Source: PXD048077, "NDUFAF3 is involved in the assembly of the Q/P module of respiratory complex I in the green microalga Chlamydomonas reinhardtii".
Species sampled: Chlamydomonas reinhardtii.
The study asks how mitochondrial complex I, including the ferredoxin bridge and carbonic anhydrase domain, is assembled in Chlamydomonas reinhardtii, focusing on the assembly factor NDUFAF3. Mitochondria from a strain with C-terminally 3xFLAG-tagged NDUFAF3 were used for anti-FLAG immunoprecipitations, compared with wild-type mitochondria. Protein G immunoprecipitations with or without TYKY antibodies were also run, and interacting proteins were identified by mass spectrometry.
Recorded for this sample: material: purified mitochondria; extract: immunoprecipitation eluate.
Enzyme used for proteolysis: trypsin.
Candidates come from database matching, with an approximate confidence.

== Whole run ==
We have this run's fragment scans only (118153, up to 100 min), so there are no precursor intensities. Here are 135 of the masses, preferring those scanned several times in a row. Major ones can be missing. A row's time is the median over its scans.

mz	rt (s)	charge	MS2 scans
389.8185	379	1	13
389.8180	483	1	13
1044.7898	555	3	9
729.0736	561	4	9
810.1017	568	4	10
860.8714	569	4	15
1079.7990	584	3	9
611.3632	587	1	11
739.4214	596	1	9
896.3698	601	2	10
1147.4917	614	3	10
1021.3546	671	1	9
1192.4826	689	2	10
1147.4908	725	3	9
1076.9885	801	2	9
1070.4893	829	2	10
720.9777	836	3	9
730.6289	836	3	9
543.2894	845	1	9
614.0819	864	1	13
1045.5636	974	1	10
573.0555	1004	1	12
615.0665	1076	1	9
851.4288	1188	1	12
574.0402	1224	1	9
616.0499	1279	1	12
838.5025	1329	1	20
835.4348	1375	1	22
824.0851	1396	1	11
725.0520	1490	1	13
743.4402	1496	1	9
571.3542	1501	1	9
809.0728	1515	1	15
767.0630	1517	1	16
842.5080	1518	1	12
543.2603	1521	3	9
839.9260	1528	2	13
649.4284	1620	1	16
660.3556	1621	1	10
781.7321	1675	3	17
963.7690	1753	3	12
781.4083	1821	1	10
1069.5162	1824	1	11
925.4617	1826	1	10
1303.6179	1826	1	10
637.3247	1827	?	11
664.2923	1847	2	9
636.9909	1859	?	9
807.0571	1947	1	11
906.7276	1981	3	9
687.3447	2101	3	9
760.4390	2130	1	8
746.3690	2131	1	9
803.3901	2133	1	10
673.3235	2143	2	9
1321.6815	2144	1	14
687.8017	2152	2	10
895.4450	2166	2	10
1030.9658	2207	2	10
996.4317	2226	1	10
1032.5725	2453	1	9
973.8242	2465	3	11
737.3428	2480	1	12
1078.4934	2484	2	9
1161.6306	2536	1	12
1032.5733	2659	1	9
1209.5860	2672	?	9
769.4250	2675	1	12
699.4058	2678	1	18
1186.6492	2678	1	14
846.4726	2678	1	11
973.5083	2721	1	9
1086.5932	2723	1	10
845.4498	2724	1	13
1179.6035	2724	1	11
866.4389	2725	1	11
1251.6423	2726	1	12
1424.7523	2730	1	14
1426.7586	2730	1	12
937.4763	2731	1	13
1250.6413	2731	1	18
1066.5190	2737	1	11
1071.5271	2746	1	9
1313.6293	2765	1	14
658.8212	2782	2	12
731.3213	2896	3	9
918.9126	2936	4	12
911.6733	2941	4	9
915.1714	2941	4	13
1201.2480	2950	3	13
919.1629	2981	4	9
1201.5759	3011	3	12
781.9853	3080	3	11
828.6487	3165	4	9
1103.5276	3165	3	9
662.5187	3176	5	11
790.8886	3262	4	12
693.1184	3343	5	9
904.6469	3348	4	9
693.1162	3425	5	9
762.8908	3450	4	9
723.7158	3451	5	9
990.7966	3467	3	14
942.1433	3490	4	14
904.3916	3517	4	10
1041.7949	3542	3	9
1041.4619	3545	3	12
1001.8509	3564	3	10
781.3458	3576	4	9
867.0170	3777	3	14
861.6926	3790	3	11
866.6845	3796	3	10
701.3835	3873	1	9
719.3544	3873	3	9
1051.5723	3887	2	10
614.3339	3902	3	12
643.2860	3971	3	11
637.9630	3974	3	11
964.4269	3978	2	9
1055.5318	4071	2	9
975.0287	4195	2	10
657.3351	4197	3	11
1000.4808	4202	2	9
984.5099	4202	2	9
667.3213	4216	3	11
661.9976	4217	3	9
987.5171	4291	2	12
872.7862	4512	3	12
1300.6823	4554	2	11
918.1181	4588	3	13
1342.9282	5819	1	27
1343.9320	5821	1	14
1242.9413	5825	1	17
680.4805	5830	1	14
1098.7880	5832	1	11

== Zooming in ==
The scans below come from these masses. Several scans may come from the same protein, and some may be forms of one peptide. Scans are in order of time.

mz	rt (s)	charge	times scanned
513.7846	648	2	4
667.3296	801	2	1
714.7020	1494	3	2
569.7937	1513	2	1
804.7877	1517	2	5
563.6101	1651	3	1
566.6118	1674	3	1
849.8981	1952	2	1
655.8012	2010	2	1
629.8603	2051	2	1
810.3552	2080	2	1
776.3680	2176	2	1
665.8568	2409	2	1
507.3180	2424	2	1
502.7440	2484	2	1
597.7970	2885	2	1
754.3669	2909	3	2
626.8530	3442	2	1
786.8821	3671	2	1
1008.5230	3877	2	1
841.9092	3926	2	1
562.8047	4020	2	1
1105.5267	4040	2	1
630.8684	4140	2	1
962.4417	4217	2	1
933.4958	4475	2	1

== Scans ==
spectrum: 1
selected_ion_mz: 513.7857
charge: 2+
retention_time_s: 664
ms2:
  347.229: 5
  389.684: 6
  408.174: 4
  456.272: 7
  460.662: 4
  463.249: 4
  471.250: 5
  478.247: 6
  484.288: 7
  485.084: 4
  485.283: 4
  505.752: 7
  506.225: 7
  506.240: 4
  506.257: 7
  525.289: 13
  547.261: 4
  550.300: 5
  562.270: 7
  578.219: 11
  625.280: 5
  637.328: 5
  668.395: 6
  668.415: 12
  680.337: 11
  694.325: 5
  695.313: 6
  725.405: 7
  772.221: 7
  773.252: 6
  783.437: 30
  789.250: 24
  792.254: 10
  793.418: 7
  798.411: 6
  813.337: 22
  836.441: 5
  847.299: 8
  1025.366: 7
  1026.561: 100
Peak identities: y3 +LSK at 347.229 | y4 +H at 484.288 | y6 +LA at 668.415 | y7 +D at 783.437 | y8 2+ +K at 456.272 | b6 at 680.337 | b7 +L at 793.418 | precursor at 1026.561
Putative peptide: DKDLAHLSK
ID confidence: 99%
Alternative assignments: -
From: Aminomethyltransferase (CHLRE_03g193750v5, A0A2K3DYI9)

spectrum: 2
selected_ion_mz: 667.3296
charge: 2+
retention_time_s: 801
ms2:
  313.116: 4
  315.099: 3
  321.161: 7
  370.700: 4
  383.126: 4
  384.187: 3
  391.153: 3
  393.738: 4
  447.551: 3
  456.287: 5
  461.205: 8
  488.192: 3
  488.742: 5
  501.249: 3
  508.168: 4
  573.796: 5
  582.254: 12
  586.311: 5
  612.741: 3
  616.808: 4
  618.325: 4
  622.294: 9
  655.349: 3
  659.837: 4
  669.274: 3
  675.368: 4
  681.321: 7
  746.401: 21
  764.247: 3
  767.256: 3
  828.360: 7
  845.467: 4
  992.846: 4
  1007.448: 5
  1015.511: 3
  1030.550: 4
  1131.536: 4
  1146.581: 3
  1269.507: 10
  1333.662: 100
Peak identities: y6 at 675.368 | y7 +A at 746.401 | y8 +V at 845.467 | y10 +NA at 1030.550 | y12 2+ +SD at 616.808 | b10 at 1015.511 | precursor at 1333.662
Putative peptide: TSDNAVADKIDGK
ID confidence: 90%
Alternative assignments: -
From: Flagellar associated protein (CHLRE_02g081050v5, A0A2K3E0J7)

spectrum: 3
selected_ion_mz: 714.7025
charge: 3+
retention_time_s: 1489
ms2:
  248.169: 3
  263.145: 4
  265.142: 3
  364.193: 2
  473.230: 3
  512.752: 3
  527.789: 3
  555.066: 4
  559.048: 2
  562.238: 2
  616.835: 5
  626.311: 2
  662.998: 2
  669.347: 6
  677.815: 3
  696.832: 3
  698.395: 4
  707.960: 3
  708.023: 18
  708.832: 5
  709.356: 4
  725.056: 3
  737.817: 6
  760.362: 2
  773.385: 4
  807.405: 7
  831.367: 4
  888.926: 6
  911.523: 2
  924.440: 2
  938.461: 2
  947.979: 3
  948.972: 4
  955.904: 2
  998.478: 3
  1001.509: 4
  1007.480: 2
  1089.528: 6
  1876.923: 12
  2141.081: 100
Peak identities: none
Putative peptide: unidentified

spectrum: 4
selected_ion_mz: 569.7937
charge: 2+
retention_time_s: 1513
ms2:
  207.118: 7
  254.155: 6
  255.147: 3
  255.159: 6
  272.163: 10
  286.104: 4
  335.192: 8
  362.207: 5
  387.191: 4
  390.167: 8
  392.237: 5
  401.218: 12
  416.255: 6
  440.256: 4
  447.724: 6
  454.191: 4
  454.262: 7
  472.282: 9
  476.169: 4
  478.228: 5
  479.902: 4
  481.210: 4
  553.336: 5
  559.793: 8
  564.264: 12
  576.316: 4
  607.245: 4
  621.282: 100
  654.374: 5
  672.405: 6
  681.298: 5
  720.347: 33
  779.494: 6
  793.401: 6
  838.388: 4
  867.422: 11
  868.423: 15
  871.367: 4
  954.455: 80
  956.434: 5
Peak identities: y4 at 362.207 | y6 +SD at 564.264 | y7 +G at 621.282 | y8 +V at 720.347 | y9 +F at 867.422 | y10 +S at 954.455 | b3 +AIS at 272.163 | b3-H2O at 254.155 | b4-H2O at 401.218
Putative peptide: AISFVGSDSAGK
ID confidence: 99%
Alternative assignments: -
From: methylmalonate-semialdehyde dehydrogenase (CoA acylating) (CHLRE_16g675650v5, A8J3L9)

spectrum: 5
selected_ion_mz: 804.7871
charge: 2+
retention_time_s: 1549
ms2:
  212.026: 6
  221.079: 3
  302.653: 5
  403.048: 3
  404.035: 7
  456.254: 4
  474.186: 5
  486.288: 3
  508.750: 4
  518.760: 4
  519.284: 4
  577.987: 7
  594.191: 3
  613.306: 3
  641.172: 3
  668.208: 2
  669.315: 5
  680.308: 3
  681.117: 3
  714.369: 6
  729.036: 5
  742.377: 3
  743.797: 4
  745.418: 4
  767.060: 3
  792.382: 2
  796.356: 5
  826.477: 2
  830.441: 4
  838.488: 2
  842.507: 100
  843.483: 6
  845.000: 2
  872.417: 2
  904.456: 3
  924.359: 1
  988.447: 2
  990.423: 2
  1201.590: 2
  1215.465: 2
Peak identities: none
Putative peptide: unknown

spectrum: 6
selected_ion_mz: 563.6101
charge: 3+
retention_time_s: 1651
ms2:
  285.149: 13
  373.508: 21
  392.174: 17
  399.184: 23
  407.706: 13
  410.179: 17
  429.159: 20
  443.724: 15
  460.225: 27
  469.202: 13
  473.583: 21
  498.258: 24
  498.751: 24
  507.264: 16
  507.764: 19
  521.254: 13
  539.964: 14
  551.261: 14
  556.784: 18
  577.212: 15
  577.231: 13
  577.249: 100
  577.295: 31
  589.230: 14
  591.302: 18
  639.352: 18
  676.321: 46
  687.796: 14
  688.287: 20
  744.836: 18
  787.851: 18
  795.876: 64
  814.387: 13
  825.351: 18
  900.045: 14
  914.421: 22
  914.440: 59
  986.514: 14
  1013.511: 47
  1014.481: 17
Peak identities: y3 +GC[+57.0215]R at 392.174 | y5 +NA at 577.249 | y6 +V at 676.321 | b8 at 914.440 | b9 +V at 1013.511 | b9 2+ at 507.264 | b10 2+ +V at 556.784 | b9-H2O 2+ at 498.258 | b9-NH3 2+ at 498.751 | b9 2+ isotope at 507.764
Putative peptide: VN[+0.9840]GQHIYTVVNAGC[+57.0215]R
ID confidence: 35%
Alternative assignments: -
From: Aminomethyltransferase (CHLRE_03g193750v5, A0A2K3DYI9), if the peptide is right

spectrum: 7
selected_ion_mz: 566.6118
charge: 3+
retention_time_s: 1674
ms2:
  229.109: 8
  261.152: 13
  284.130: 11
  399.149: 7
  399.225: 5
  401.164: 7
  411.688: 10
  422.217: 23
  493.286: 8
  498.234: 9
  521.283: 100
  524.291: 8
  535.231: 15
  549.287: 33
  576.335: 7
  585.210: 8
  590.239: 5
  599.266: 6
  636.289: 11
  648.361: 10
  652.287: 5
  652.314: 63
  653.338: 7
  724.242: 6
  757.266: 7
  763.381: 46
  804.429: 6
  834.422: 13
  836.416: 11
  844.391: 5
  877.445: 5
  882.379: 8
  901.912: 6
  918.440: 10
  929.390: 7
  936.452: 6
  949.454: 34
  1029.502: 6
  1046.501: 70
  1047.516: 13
Peak identities: y5 at 549.287 | y6 +V at 648.361 | y7 +D at 763.381 | y8 +A at 834.422 | y9 +D at 949.454 | y10 +P at 1046.501 | b4 at 422.217 | b5 +V at 521.283 | b6 +M at 652.314 | a5 at 493.286 | PDAD internal at 399.149 | DADV internal at 401.164
Putative peptide: NHAVVMPDADVDSTVK
ID confidence: 99%
Alternative assignments: -
From: methylmalonate-semialdehyde dehydrogenase (CoA acylating) (CHLRE_16g675650v5, A8J3L9)

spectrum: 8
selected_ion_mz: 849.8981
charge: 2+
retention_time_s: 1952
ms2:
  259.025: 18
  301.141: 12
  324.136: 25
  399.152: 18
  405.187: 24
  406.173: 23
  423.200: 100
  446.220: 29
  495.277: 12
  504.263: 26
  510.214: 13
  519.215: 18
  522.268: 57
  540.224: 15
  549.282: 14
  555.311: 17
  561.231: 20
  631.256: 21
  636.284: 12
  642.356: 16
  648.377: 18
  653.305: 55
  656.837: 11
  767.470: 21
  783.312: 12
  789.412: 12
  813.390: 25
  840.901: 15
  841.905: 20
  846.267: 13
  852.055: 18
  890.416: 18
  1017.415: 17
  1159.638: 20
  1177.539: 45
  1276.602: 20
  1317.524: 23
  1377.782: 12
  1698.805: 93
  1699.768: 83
Peak identities: y5 at 549.282 | y11 at 1177.539 | y12 +V at 1276.602 | b3 +N[+0.9840]HA at 324.136 | b4 +V at 423.200 | b5 +V at 522.268 | b6 +M at 653.305 | b4-H2O at 405.187 | b4-NH3 at 406.173 | b5-H2O at 504.263 | b6-NH3 at 636.284 | precursor-H2O 2+ at 840.901 | precursor at 1698.805 | PDAD internal at 399.152
Putative peptide: N[+0.9840]HAVVMPDADVDSTVK
ID confidence: 75%
Alternative assignments: -
From: methylmalonate-semialdehyde dehydrogenase (CoA acylating) (CHLRE_16g675650v5, A8J3L9), if the peptide is right

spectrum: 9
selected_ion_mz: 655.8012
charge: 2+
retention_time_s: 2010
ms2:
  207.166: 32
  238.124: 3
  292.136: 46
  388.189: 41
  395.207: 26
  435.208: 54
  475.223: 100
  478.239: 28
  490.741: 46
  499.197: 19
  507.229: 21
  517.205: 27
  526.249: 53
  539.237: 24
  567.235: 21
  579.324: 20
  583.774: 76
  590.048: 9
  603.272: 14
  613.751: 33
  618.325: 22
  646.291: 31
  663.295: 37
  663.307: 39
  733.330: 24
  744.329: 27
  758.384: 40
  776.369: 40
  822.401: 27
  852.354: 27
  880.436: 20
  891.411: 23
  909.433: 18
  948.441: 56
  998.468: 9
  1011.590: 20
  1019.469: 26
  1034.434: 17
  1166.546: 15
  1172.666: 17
Peak identities: y3 +YGR at 395.207 | y4 +M at 526.249 | y5 +H at 663.307 | y7 +DL at 891.411 | y8 +G at 948.441 | y9 +A at 1019.469 | y10 +F at 1166.546 | y10 2+ at 583.774 | b6-H2O at 517.205
Putative peptide: GSFAGDLHMYGR
ID confidence: 99%
Alternative assignments: -
From: methylmalonate-semialdehyde dehydrogenase (CoA acylating) (CHLRE_16g675650v5, A8J3L9)

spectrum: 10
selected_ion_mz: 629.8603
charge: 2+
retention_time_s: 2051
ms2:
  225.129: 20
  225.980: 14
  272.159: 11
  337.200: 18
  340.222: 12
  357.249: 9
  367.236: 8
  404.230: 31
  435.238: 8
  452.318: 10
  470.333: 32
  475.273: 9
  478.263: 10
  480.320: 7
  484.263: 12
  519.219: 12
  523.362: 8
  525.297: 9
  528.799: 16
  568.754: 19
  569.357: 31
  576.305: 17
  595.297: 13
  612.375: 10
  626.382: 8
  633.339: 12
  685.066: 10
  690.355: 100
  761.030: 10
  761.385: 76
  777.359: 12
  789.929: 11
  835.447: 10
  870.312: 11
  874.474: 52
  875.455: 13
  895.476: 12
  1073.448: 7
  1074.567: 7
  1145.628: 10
Peak identities: y4 at 404.230 | y6 +TA at 576.305 | y7 +G at 633.339 | y8 +G at 690.355 | y9 +A at 761.385 | y10 +L at 874.474 | y13 +ASL at 1145.628 | b3 +LAS at 272.159 | b6 +LLA at 569.357 | b7 +G at 626.382 | y12-H2O 2+ at 528.799 | b4-H2O at 367.236 | b5-H2O at 480.320
Putative peptide: LASLLAGGTASAAR
ID confidence: 99%
Alternative assignments: -
From: 4-aminobutyrate aminotransferase (CHLRE_09g413750v5, A0A2K3DFW6)

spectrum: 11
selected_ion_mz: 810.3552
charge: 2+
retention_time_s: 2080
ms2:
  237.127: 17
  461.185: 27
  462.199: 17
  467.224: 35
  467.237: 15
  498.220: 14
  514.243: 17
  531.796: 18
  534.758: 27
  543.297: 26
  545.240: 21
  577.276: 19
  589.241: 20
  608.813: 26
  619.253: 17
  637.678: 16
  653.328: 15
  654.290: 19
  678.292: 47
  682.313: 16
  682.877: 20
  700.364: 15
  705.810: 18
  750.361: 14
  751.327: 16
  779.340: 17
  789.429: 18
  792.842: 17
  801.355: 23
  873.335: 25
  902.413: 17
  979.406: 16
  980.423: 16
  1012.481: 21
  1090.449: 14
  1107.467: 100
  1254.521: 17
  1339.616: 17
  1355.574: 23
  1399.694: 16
Peak identities: y4 at 577.276 | y8 at 979.406 | y9 +Q at 1107.467 | y10 +F at 1254.521 | y11 +T at 1355.574 | y11 2+ at 678.292 | y9-NH3 at 1090.449 | y9-H2O 2+ at 545.240 | y10-NH3 2+ at 619.253 | precursor-H2O 2+ at 801.355
Putative peptide: TYTFQDDATC[+57.0215]ELR
ID confidence: 90%
Alternative assignments: -
From: Proline dehydrogenase (CHLRE_01g036850v5, A0A2K3E796)

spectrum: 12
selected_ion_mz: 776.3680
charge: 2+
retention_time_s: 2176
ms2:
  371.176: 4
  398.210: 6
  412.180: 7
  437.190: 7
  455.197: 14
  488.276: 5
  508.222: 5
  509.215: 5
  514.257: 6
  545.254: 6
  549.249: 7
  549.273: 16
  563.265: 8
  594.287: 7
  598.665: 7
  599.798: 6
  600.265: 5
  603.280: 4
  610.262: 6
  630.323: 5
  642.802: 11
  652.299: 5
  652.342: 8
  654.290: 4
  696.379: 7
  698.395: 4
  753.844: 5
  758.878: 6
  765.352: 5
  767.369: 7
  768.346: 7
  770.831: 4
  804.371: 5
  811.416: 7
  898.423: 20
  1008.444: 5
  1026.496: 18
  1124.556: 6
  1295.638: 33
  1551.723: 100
Peak identities: y4 at 488.276 | y6 +HA at 696.379 | y7 +D at 811.416 | y8 +S at 898.423 | y9 +Q at 1026.496 | y10 2+ +A at 549.273 | y11 2+ +T at 599.798 | y12 +P at 1295.638 | b4 at 455.197 | b6 +AQ at 654.290 | b4-H2O at 437.190 | b5-H2O at 508.222 | precursor-H2O 2+ at 767.369 | precursor at 1551.723 | PTAQSD internal at 600.265
Putative peptide: C[+39.9949]LPTAQSDHAEIAR
ID confidence: 75%
Alternative assignments: -
From: Uncharacterized protein (CHLRE_12g511700v5, A8IKV5), if the peptide is right

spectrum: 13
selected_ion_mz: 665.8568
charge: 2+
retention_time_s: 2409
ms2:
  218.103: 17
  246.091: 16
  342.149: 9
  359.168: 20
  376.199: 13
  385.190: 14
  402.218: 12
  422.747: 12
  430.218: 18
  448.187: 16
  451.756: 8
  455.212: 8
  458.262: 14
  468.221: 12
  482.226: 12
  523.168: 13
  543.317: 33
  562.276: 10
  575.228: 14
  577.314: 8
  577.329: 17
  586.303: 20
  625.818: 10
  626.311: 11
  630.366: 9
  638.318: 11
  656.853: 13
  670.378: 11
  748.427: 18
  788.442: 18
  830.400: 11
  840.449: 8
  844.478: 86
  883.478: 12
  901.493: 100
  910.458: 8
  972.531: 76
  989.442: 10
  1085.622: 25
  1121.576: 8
Peak identities: y5 at 577.314 | y8 +PGL at 844.478 | y8 2+ at 422.747 | y9 +G at 901.493 | y10 +A at 972.531 | y11 +L at 1085.622 | y11 2+ at 543.317 | b2 +MN at 246.091 | b3 +L at 359.168 | b4 +A at 430.218 | y4-H2O at 458.262 | y9-H2O at 883.478 | b3-NH3 at 342.149 | a4 at 402.218 | precursor-H2O 2+ at 656.853
Putative peptide: MNLAGPGLTETVK
ID confidence: 90%
Alternative assignments: -
From: Succinate dehydrogenase [ubiquinone] cytochrome b small subunit (A0A1Q2XCW7)

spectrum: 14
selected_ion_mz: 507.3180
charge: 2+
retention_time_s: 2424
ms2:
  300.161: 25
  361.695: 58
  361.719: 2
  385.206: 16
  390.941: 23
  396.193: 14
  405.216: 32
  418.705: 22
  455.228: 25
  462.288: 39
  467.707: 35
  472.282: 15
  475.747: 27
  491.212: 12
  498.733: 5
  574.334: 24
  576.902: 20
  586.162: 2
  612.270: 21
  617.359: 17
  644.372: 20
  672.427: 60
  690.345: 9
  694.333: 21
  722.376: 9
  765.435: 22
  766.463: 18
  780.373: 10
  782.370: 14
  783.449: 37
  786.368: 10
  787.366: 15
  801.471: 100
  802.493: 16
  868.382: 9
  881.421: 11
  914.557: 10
Peak identities: y4 at 462.288 | y6 +PI at 672.427 | y7 +E at 801.471 | y8 +I at 914.557 | b7 at 766.463 | y7-H2O at 783.449
Putative peptide: VIEPITLTK
ID confidence: 99%
Alternative assignments: -
From: Band 7 domain-containing protein (CHLRE_02g095080v5, A0A2K3E1N9)

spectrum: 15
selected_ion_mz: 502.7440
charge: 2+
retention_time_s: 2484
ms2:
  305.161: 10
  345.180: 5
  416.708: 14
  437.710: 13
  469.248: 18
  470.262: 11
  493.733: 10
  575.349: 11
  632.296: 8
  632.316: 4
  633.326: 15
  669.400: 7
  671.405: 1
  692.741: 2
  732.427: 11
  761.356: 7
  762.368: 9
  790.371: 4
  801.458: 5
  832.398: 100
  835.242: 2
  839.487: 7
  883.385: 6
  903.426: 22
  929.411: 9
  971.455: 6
Peak identities: y3 +FFR at 469.248 | y4 +Y at 632.316 | y5 +E at 761.356 | y6 +A at 832.398 | y6 2+ at 416.708 | y7 +A at 903.426 | y2-NH3 at 305.161 | precursor-H2O 2+ at 493.733
Putative peptide: TAAEYFFR
ID confidence: 99%
Alternative assignments: -
From: Uncharacterized protein (CHLRE_12g511700v5, A8IKV5)

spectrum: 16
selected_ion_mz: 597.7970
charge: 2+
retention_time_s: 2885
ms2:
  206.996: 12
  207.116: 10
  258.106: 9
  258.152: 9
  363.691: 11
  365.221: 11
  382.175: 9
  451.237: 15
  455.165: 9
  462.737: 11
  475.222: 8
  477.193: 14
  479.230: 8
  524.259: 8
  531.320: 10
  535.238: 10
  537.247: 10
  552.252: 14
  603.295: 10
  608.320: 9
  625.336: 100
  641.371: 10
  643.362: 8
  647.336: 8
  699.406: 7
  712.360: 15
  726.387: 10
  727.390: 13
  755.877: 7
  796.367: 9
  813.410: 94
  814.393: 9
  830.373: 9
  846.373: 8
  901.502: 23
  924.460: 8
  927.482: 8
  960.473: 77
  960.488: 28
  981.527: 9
Peak identities: y3 +AFK at 365.221 | y5 +PY at 625.336 | y6 +T at 726.387 | y6 2+ at 363.691 | y7 +S at 813.410 | y8 +F at 960.488 | b3 +AYF at 382.175 | b7 at 830.373 | y5-NH3 at 608.320 | b5-H2O at 552.252 | a2 at 207.116 | PYAF internal at 479.230
Putative peptide: AYFSTPYAFK
ID confidence: 99%
Alternative assignments: -
From: Uncharacterized protein (CHLRE_16g683150v5, A8IS53)

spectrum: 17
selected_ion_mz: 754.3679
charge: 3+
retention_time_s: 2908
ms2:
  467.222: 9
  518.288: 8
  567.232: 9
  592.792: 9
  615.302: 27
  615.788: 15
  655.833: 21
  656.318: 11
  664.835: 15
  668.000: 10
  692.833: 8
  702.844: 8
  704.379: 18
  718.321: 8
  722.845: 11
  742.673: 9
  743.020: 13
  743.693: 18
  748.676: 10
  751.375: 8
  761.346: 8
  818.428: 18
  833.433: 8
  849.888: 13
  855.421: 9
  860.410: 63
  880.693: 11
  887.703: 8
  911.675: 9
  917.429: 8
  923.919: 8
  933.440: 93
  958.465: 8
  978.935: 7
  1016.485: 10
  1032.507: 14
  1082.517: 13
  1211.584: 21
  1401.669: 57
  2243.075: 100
Peak identities: y4 at 518.288 | y5 +W at 704.379 | y6 +N at 818.428 | y7 +D at 933.440 | y7 2+ at 467.222 | y8 +V at 1032.507 | y12 at 1401.669 | b7 at 761.346 | b8 +V at 860.410 | b12 2+ at 615.302 | b13 2+ +V at 664.835 | y10-NH3 2+ at 615.788 | y12-NH3 2+ at 692.833 | y15-NH3 2+ at 855.421 | b12-H2O at 1211.584 | b13-H2O 2+ at 655.833 | b13-NH3 2+ at 656.318 | b18-NH3 2+ at 978.935 | precursor-NH3 3+ at 748.676
Putative peptide: AGDYKPEVPGNTVDNWTELR
ID confidence: 90%
Alternative assignments: -
From: Uncharacterized protein (CHLRE_16g683150v5, A8IS53)

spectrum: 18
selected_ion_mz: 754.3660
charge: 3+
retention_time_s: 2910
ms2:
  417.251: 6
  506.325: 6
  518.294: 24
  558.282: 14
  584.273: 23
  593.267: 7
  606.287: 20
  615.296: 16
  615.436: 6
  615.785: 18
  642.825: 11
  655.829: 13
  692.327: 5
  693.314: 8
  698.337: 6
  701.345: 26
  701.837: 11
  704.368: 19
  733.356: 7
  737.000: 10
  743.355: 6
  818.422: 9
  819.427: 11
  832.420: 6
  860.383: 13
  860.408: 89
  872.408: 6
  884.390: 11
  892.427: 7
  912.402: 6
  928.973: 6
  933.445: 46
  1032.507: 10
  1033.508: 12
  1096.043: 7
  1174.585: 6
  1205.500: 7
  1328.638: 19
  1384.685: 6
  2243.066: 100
Same precursor as scan 17 and at about the same time. Recurring here: that scan's b8, b12 2+, y4, y5, y6, y7 and y8.
Peak identities: y3 +ELR at 417.251 | y4 +T at 518.294 | y5 +W at 704.368 | y6 +N at 818.422 | y7 +D at 933.445 | y8 +V at 1032.507 | y12 2+ at 701.345 | b8 at 860.408 | b12 2+ at 615.296 | b13 +V at 1328.638 | b16 2+ +DNW at 872.408 | y9-H2O 2+ at 558.282 | y10-NH3 2+ at 615.785 | y12-H2O 2+ at 692.327 | b12-H2O 2+ at 606.287 | b13-H2O 2+ at 655.829 | a8 at 832.420 | PGNTVD internal at 584.273 | y8 isotope at 1033.508
Putative peptide: AGDYKPEVPGNTVDNWTELR
ID confidence: 90%
Alternative assignments: -
From: Uncharacterized protein (CHLRE_16g683150v5, A8IS53)

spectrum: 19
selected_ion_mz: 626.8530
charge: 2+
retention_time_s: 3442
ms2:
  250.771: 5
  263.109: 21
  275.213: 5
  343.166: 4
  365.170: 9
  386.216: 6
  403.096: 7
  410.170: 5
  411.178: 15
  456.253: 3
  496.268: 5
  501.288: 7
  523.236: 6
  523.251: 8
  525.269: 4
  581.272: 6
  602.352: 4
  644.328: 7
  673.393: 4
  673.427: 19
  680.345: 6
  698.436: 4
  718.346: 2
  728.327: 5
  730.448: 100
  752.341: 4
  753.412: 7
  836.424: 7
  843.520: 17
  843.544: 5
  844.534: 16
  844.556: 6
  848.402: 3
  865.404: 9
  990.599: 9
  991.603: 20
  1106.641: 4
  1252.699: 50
Peak identities: y2 +KK at 275.213 | y6 at 673.427 | y7 +G at 730.448 | y8 +L at 843.520 | y9 +F at 990.599 | b3 +FDF at 410.170 | b4 +L at 523.251 | b8 at 865.404 | precursor at 1252.699
Putative peptide: FDFLGGDIIKK
ID confidence: 99%
Alternative assignments: -
From: Aminomethyltransferase (CHLRE_03g193750v5, A0A2K3DYI9)

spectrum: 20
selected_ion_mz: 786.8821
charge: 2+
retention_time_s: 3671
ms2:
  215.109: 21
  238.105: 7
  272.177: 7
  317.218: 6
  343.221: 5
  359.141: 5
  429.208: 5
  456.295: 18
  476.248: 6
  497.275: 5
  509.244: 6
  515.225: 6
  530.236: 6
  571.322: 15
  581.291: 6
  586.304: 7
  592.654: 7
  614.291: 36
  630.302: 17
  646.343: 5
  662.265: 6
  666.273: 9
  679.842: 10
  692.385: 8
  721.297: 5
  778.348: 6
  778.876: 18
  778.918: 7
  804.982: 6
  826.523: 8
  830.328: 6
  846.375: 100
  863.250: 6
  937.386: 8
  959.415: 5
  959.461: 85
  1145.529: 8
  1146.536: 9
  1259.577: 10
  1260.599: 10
Peak identities: y4 at 456.295 | y5 +D at 571.322 | y7 +C[+57.0215]D at 846.375 | y8 +I at 959.461 | y9 +W at 1145.529 | y10 +N at 1259.577 | y10 2+ at 630.302 | y11 2+ +V at 679.842 | b5 at 614.291 | y9 isotope at 1146.536
Putative peptide: DVVNWIC[+57.0215]DDPAIR
ID confidence: 99%
Alternative assignments: -
From: methylmalonate-semialdehyde dehydrogenase (CoA acylating) (CHLRE_16g675650v5, A8J3L9)

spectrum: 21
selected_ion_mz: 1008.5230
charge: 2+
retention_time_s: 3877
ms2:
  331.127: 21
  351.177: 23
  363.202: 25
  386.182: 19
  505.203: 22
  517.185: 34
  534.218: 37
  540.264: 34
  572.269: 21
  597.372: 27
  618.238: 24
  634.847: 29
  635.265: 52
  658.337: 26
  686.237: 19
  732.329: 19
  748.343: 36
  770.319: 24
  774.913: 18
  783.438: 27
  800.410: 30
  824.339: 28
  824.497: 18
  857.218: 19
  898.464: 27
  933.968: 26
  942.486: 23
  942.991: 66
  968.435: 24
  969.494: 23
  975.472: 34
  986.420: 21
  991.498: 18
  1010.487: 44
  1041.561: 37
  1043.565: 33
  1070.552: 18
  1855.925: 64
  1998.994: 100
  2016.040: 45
Peak identities: y5 at 534.218 | y6 +T at 635.265 | y7 +L at 748.343 | y9 +LN at 975.472 | b7 at 800.410 | b9 +QI at 1041.561 | b11 2+ +LN at 634.847 | b17 2+ at 942.486 | y5-NH3 at 517.185 | y6-NH3 at 618.238 | y10-H2O at 1070.552 | b5-H2O at 540.264 | b14-H2O 2+ at 783.438 | b16-NH3 2+ at 898.464 | b17-NH3 2+ at 933.968 | TDN internal at 331.127
Putative peptide: TIDDLKNQILNLTTDNAN
ID confidence: 90%
Alternative assignments: -

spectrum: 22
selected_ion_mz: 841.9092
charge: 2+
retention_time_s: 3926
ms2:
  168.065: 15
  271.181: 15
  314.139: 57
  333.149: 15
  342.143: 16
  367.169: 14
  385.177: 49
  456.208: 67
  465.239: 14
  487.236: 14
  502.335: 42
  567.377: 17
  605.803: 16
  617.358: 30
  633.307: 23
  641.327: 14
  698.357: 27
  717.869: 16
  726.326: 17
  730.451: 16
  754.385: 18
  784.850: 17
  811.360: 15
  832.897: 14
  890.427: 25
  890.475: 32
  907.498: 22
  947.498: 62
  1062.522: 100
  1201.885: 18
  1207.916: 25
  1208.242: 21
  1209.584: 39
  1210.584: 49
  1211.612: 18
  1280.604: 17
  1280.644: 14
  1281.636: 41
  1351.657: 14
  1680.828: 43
Peak identities: y4 at 502.335 | y5 +D at 617.358 | y6 +L at 730.451 | y7 +C[+57.0215] at 890.475 | y8 +G at 947.498 | y9 +D at 1062.522 | y10 +F at 1209.584 | y11 +A at 1280.644 | y12 +A at 1351.657 | y2-NH3 at 271.181 | y8-H2O 2+ at 465.239 | y13-H2O 2+ at 717.869 | b3-H2O at 314.139 | b4-H2O at 385.177 | b5-H2O at 456.208 | precursor-H2O 2+ at 832.897 | y10 isotope at 1210.584
Putative peptide: ETTAAFDGC[+57.0215]LDTLLR
ID confidence: 99%
Alternative assignments: -
From: Proline dehydrogenase (CHLRE_01g036850v5, A0A2K3E796)

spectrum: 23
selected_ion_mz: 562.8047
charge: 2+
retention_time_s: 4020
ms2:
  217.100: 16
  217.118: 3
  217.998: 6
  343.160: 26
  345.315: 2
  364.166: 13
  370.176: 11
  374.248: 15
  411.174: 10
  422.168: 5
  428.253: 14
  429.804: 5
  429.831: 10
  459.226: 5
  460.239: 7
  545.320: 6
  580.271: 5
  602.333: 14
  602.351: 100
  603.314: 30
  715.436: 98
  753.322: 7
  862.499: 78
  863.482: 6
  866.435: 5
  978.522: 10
Relative to scan 19, this peptide measures about 128.10 Da lighter. Moved by the same mass: that scan's y6 to 545.320 (y5 here), y7 to 602.351 (y6 here), y8 to 715.436 (y7 here), y9 to 862.499 (y8 here).
Peak identities: y5 at 545.320 | y6 +G at 602.351 | y7 +L at 715.436 | y8 +F at 862.499 | b5 at 580.271 | LGGD internal at 343.160
Putative peptide: FDFLGGDIIK
ID confidence: 90%
Alternative assignments: -
From: Aminomethyltransferase (CHLRE_03g193750v5, A0A2K3DYI9)

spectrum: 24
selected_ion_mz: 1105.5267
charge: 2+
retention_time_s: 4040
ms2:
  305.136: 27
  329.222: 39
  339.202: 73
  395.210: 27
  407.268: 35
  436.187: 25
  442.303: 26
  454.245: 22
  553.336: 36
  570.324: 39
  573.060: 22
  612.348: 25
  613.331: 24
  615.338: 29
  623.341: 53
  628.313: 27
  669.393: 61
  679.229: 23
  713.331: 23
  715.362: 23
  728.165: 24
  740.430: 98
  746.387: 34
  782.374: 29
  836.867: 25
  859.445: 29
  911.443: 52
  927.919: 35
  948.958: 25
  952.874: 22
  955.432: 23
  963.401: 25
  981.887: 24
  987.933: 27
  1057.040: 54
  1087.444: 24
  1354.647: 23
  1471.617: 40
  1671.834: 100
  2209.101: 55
Peak identities: y3 +YGR at 395.210 | b8 at 669.393 | b9 +A at 740.430 | b4-H2O at 339.202
Putative peptide: SVAVLAGAAPEVC[+57.0215]DMAWSYGR
ID confidence: 60%
Alternative assignments: -
From: Uncharacterized protein (CHLRE_12g511700v5, A8IKV5), if the peptide is right

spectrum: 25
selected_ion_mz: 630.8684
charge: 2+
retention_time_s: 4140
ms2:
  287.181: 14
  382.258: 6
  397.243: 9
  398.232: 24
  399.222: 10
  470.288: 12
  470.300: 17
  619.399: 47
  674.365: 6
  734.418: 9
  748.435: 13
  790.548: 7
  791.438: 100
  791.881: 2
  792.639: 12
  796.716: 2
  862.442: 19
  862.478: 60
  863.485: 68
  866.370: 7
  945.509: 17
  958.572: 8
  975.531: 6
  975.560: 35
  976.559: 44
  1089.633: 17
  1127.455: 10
Peak identities: y5 at 619.399 | y6 +D at 734.418 | y7 +G at 791.438 | y8 +A at 862.478 | y9 +L at 975.560 | b5 at 470.300
Putative peptide: TAILAGDFLLAR
ID confidence: 90%
Alternative assignments: -
From: Uncharacterized protein (CHLRE_12g511700v5, A8IKV5)

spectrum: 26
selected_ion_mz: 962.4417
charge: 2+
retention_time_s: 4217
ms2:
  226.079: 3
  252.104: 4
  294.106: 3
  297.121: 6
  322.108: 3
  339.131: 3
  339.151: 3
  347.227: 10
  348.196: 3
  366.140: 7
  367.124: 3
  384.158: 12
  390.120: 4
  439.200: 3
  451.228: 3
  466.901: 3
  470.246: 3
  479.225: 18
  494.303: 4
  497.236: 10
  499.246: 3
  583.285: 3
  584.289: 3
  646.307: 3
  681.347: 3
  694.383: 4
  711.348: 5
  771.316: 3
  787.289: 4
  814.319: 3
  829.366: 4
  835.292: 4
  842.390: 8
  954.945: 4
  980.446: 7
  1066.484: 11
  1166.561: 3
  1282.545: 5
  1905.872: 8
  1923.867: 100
Peak identities: y3 +SLK at 347.227 | y4 +F at 494.303 | y6 +C[+57.0215]G at 711.348 | y7 +M at 842.390 | y9 +SH at 1066.484 | y10 2+ +V at 583.285 | b2 +[-17.0265]-QN at 226.079 | b3 +A at 297.121 | b4 +S at 384.158 | b5 +L at 497.236 | b4-H2O at 366.140 | b4-NH3 at 367.124 | b5-H2O at 479.225 | precursor at 1923.867
Putative peptide: [-17.0265]-QNASLFDVSHMC[+57.0215]GFSLK
ID confidence: 99%
Alternative assignments: -
From: Aminomethyltransferase (CHLRE_03g193750v5, A0A2K3DYI9)

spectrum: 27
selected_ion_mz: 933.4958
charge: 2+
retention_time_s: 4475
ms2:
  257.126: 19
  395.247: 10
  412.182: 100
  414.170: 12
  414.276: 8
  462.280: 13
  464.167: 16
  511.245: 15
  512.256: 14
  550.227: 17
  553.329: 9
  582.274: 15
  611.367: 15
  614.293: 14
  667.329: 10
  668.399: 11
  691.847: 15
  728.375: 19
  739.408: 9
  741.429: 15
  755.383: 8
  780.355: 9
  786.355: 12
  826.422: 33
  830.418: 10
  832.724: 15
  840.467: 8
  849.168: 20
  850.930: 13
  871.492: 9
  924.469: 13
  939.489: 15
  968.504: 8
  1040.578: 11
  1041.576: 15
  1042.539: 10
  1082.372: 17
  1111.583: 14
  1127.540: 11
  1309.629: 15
Peak identities: y4 at 414.276 | y7 +QQA at 741.429 | y10 +DLA at 1040.578 | b5 at 412.182 | b6 +V at 511.245 | b8 +ML at 755.383 | b9 +A at 826.422 | QAG internal at 257.126
Putative peptide: DPGAAVMLADLAQQAGLPK
ID confidence: 90%
Alternative assignments: -
From: methylmalonate-semialdehyde dehydrogenase (CoA acylating) (CHLRE_16g675650v5, A8J3L9)

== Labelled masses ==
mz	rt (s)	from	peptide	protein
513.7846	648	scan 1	DKDLAHLSK	Aminomethyltransferase (A0A2K3DYI9)
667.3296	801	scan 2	TSDNAVADKIDGK	Flagellar associated protein (A0A2K3E0J7)
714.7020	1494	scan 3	unknown	-
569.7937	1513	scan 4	AISFVGSDSAGK	methylmalonate-semialdehyde dehydrogenase (CoA acylating) (A8J3L9)
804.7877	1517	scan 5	unknown	-
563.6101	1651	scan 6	VN[+0.9840]GQHIYTVVNAGC[+57.0215]R (only a guess)	Aminomethyltransferase (A0A2K3DYI9), if the peptide is right
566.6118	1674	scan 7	NHAVVMPDADVDSTVK	methylmalonate-semialdehyde dehydrogenase (CoA acylating) (A8J3L9)
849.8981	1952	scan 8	N[+0.9840]HAVVMPDADVDSTVK (uncertain)	methylmalonate-semialdehyde dehydrogenase (CoA acylating) (A8J3L9), if the peptide is right
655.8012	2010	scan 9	GSFAGDLHMYGR	methylmalonate-semialdehyde dehydrogenase (CoA acylating) (A8J3L9)
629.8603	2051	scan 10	LASLLAGGTASAAR	4-aminobutyrate aminotransferase (A0A2K3DFW6)
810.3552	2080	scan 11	TYTFQDDATC[+57.0215]ELR	Proline dehydrogenase (A0A2K3E796)
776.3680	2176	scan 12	C[+39.9949]LPTAQSDHAEIAR (uncertain)	Uncharacterized protein (A8IKV5), if the peptide is right
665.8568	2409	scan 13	MNLAGPGLTETVK	Succinate dehydrogenase [ubiquinone] cytochrome b small subunit (A0A1Q2XCW7)
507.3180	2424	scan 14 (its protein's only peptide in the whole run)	VIEPITLTK	Band 7 domain-containing protein (A0A2K3E1N9) (rests on one peptide)
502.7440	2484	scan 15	TAAEYFFR	Uncharacterized protein (A8IKV5)
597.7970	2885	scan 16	AYFSTPYAFK	Uncharacterized protein (A8IS53)
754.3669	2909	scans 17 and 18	AGDYKPEVPGNTVDNWTELR	Uncharacterized protein (A8IS53)
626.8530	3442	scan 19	FDFLGGDIIKK	Aminomethyltransferase (A0A2K3DYI9)
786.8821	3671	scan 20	DVVNWIC[+57.0215]DDPAIR	methylmalonate-semialdehyde dehydrogenase (CoA acylating) (A8J3L9)
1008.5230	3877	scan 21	TIDDLKNQILNLTTDNAN	-
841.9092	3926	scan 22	ETTAAFDGC[+57.0215]LDTLLR	Proline dehydrogenase (A0A2K3E796)
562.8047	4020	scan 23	FDFLGGDIIK	Aminomethyltransferase (A0A2K3DYI9)
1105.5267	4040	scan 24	SVAVLAGAAPEVC[+57.0215]DMAWSYGR (uncertain)	Uncharacterized protein (A8IKV5), if the peptide is right
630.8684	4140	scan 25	TAILAGDFLLAR	Uncharacterized protein (A8IKV5)
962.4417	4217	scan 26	[-17.0265]-QNASLFDVSHMC[+57.0215]GFSLK	Aminomethyltransferase (A0A2K3DYI9)
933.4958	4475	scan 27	DPGAAVMLADLAQQAGLPK	methylmalonate-semialdehyde dehydrogenase (CoA acylating) (A8J3L9)

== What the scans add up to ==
- Scans 1, 19, 23 and 26: 4 peptides of Aminomethyltransferase (CHLRE_03g193750v5, A0A2K3DYI9). These scans cover residues 83-99, 159-167 and 311-321 of its 419 residues. Scan 6 may belong here too.
- Scans 4, 7, 9, 20 and 27: 5 peptides of methylmalonate-semialdehyde dehydrogenase (CoA acylating) (CHLRE_16g675650v5, A8J3L9). These scans cover residues 210-228, 239-263, 284-299 and 486-497 of its 553 residues. Scan 8 may belong here too.
- Scans 11 and 22: 2 peptides of Proline dehydrogenase (CHLRE_01g036850v5, A0A2K3E796). These scans cover residues 189-201 and 464-478 of its 601 residues.
- Scans 15 and 25: 2 peptides of Uncharacterized protein (CHLRE_12g511700v5, A8IKV5). These scans cover residues 96-103 and 192-203 of its 410 residues. Scans 12 and 24 may belong here too.
- Scans 16, 17 and 18: 2 peptides of Uncharacterized protein (CHLRE_16g683150v5, A8IS53). These scans cover residues 72-91 and 145-154 of its 157 residues.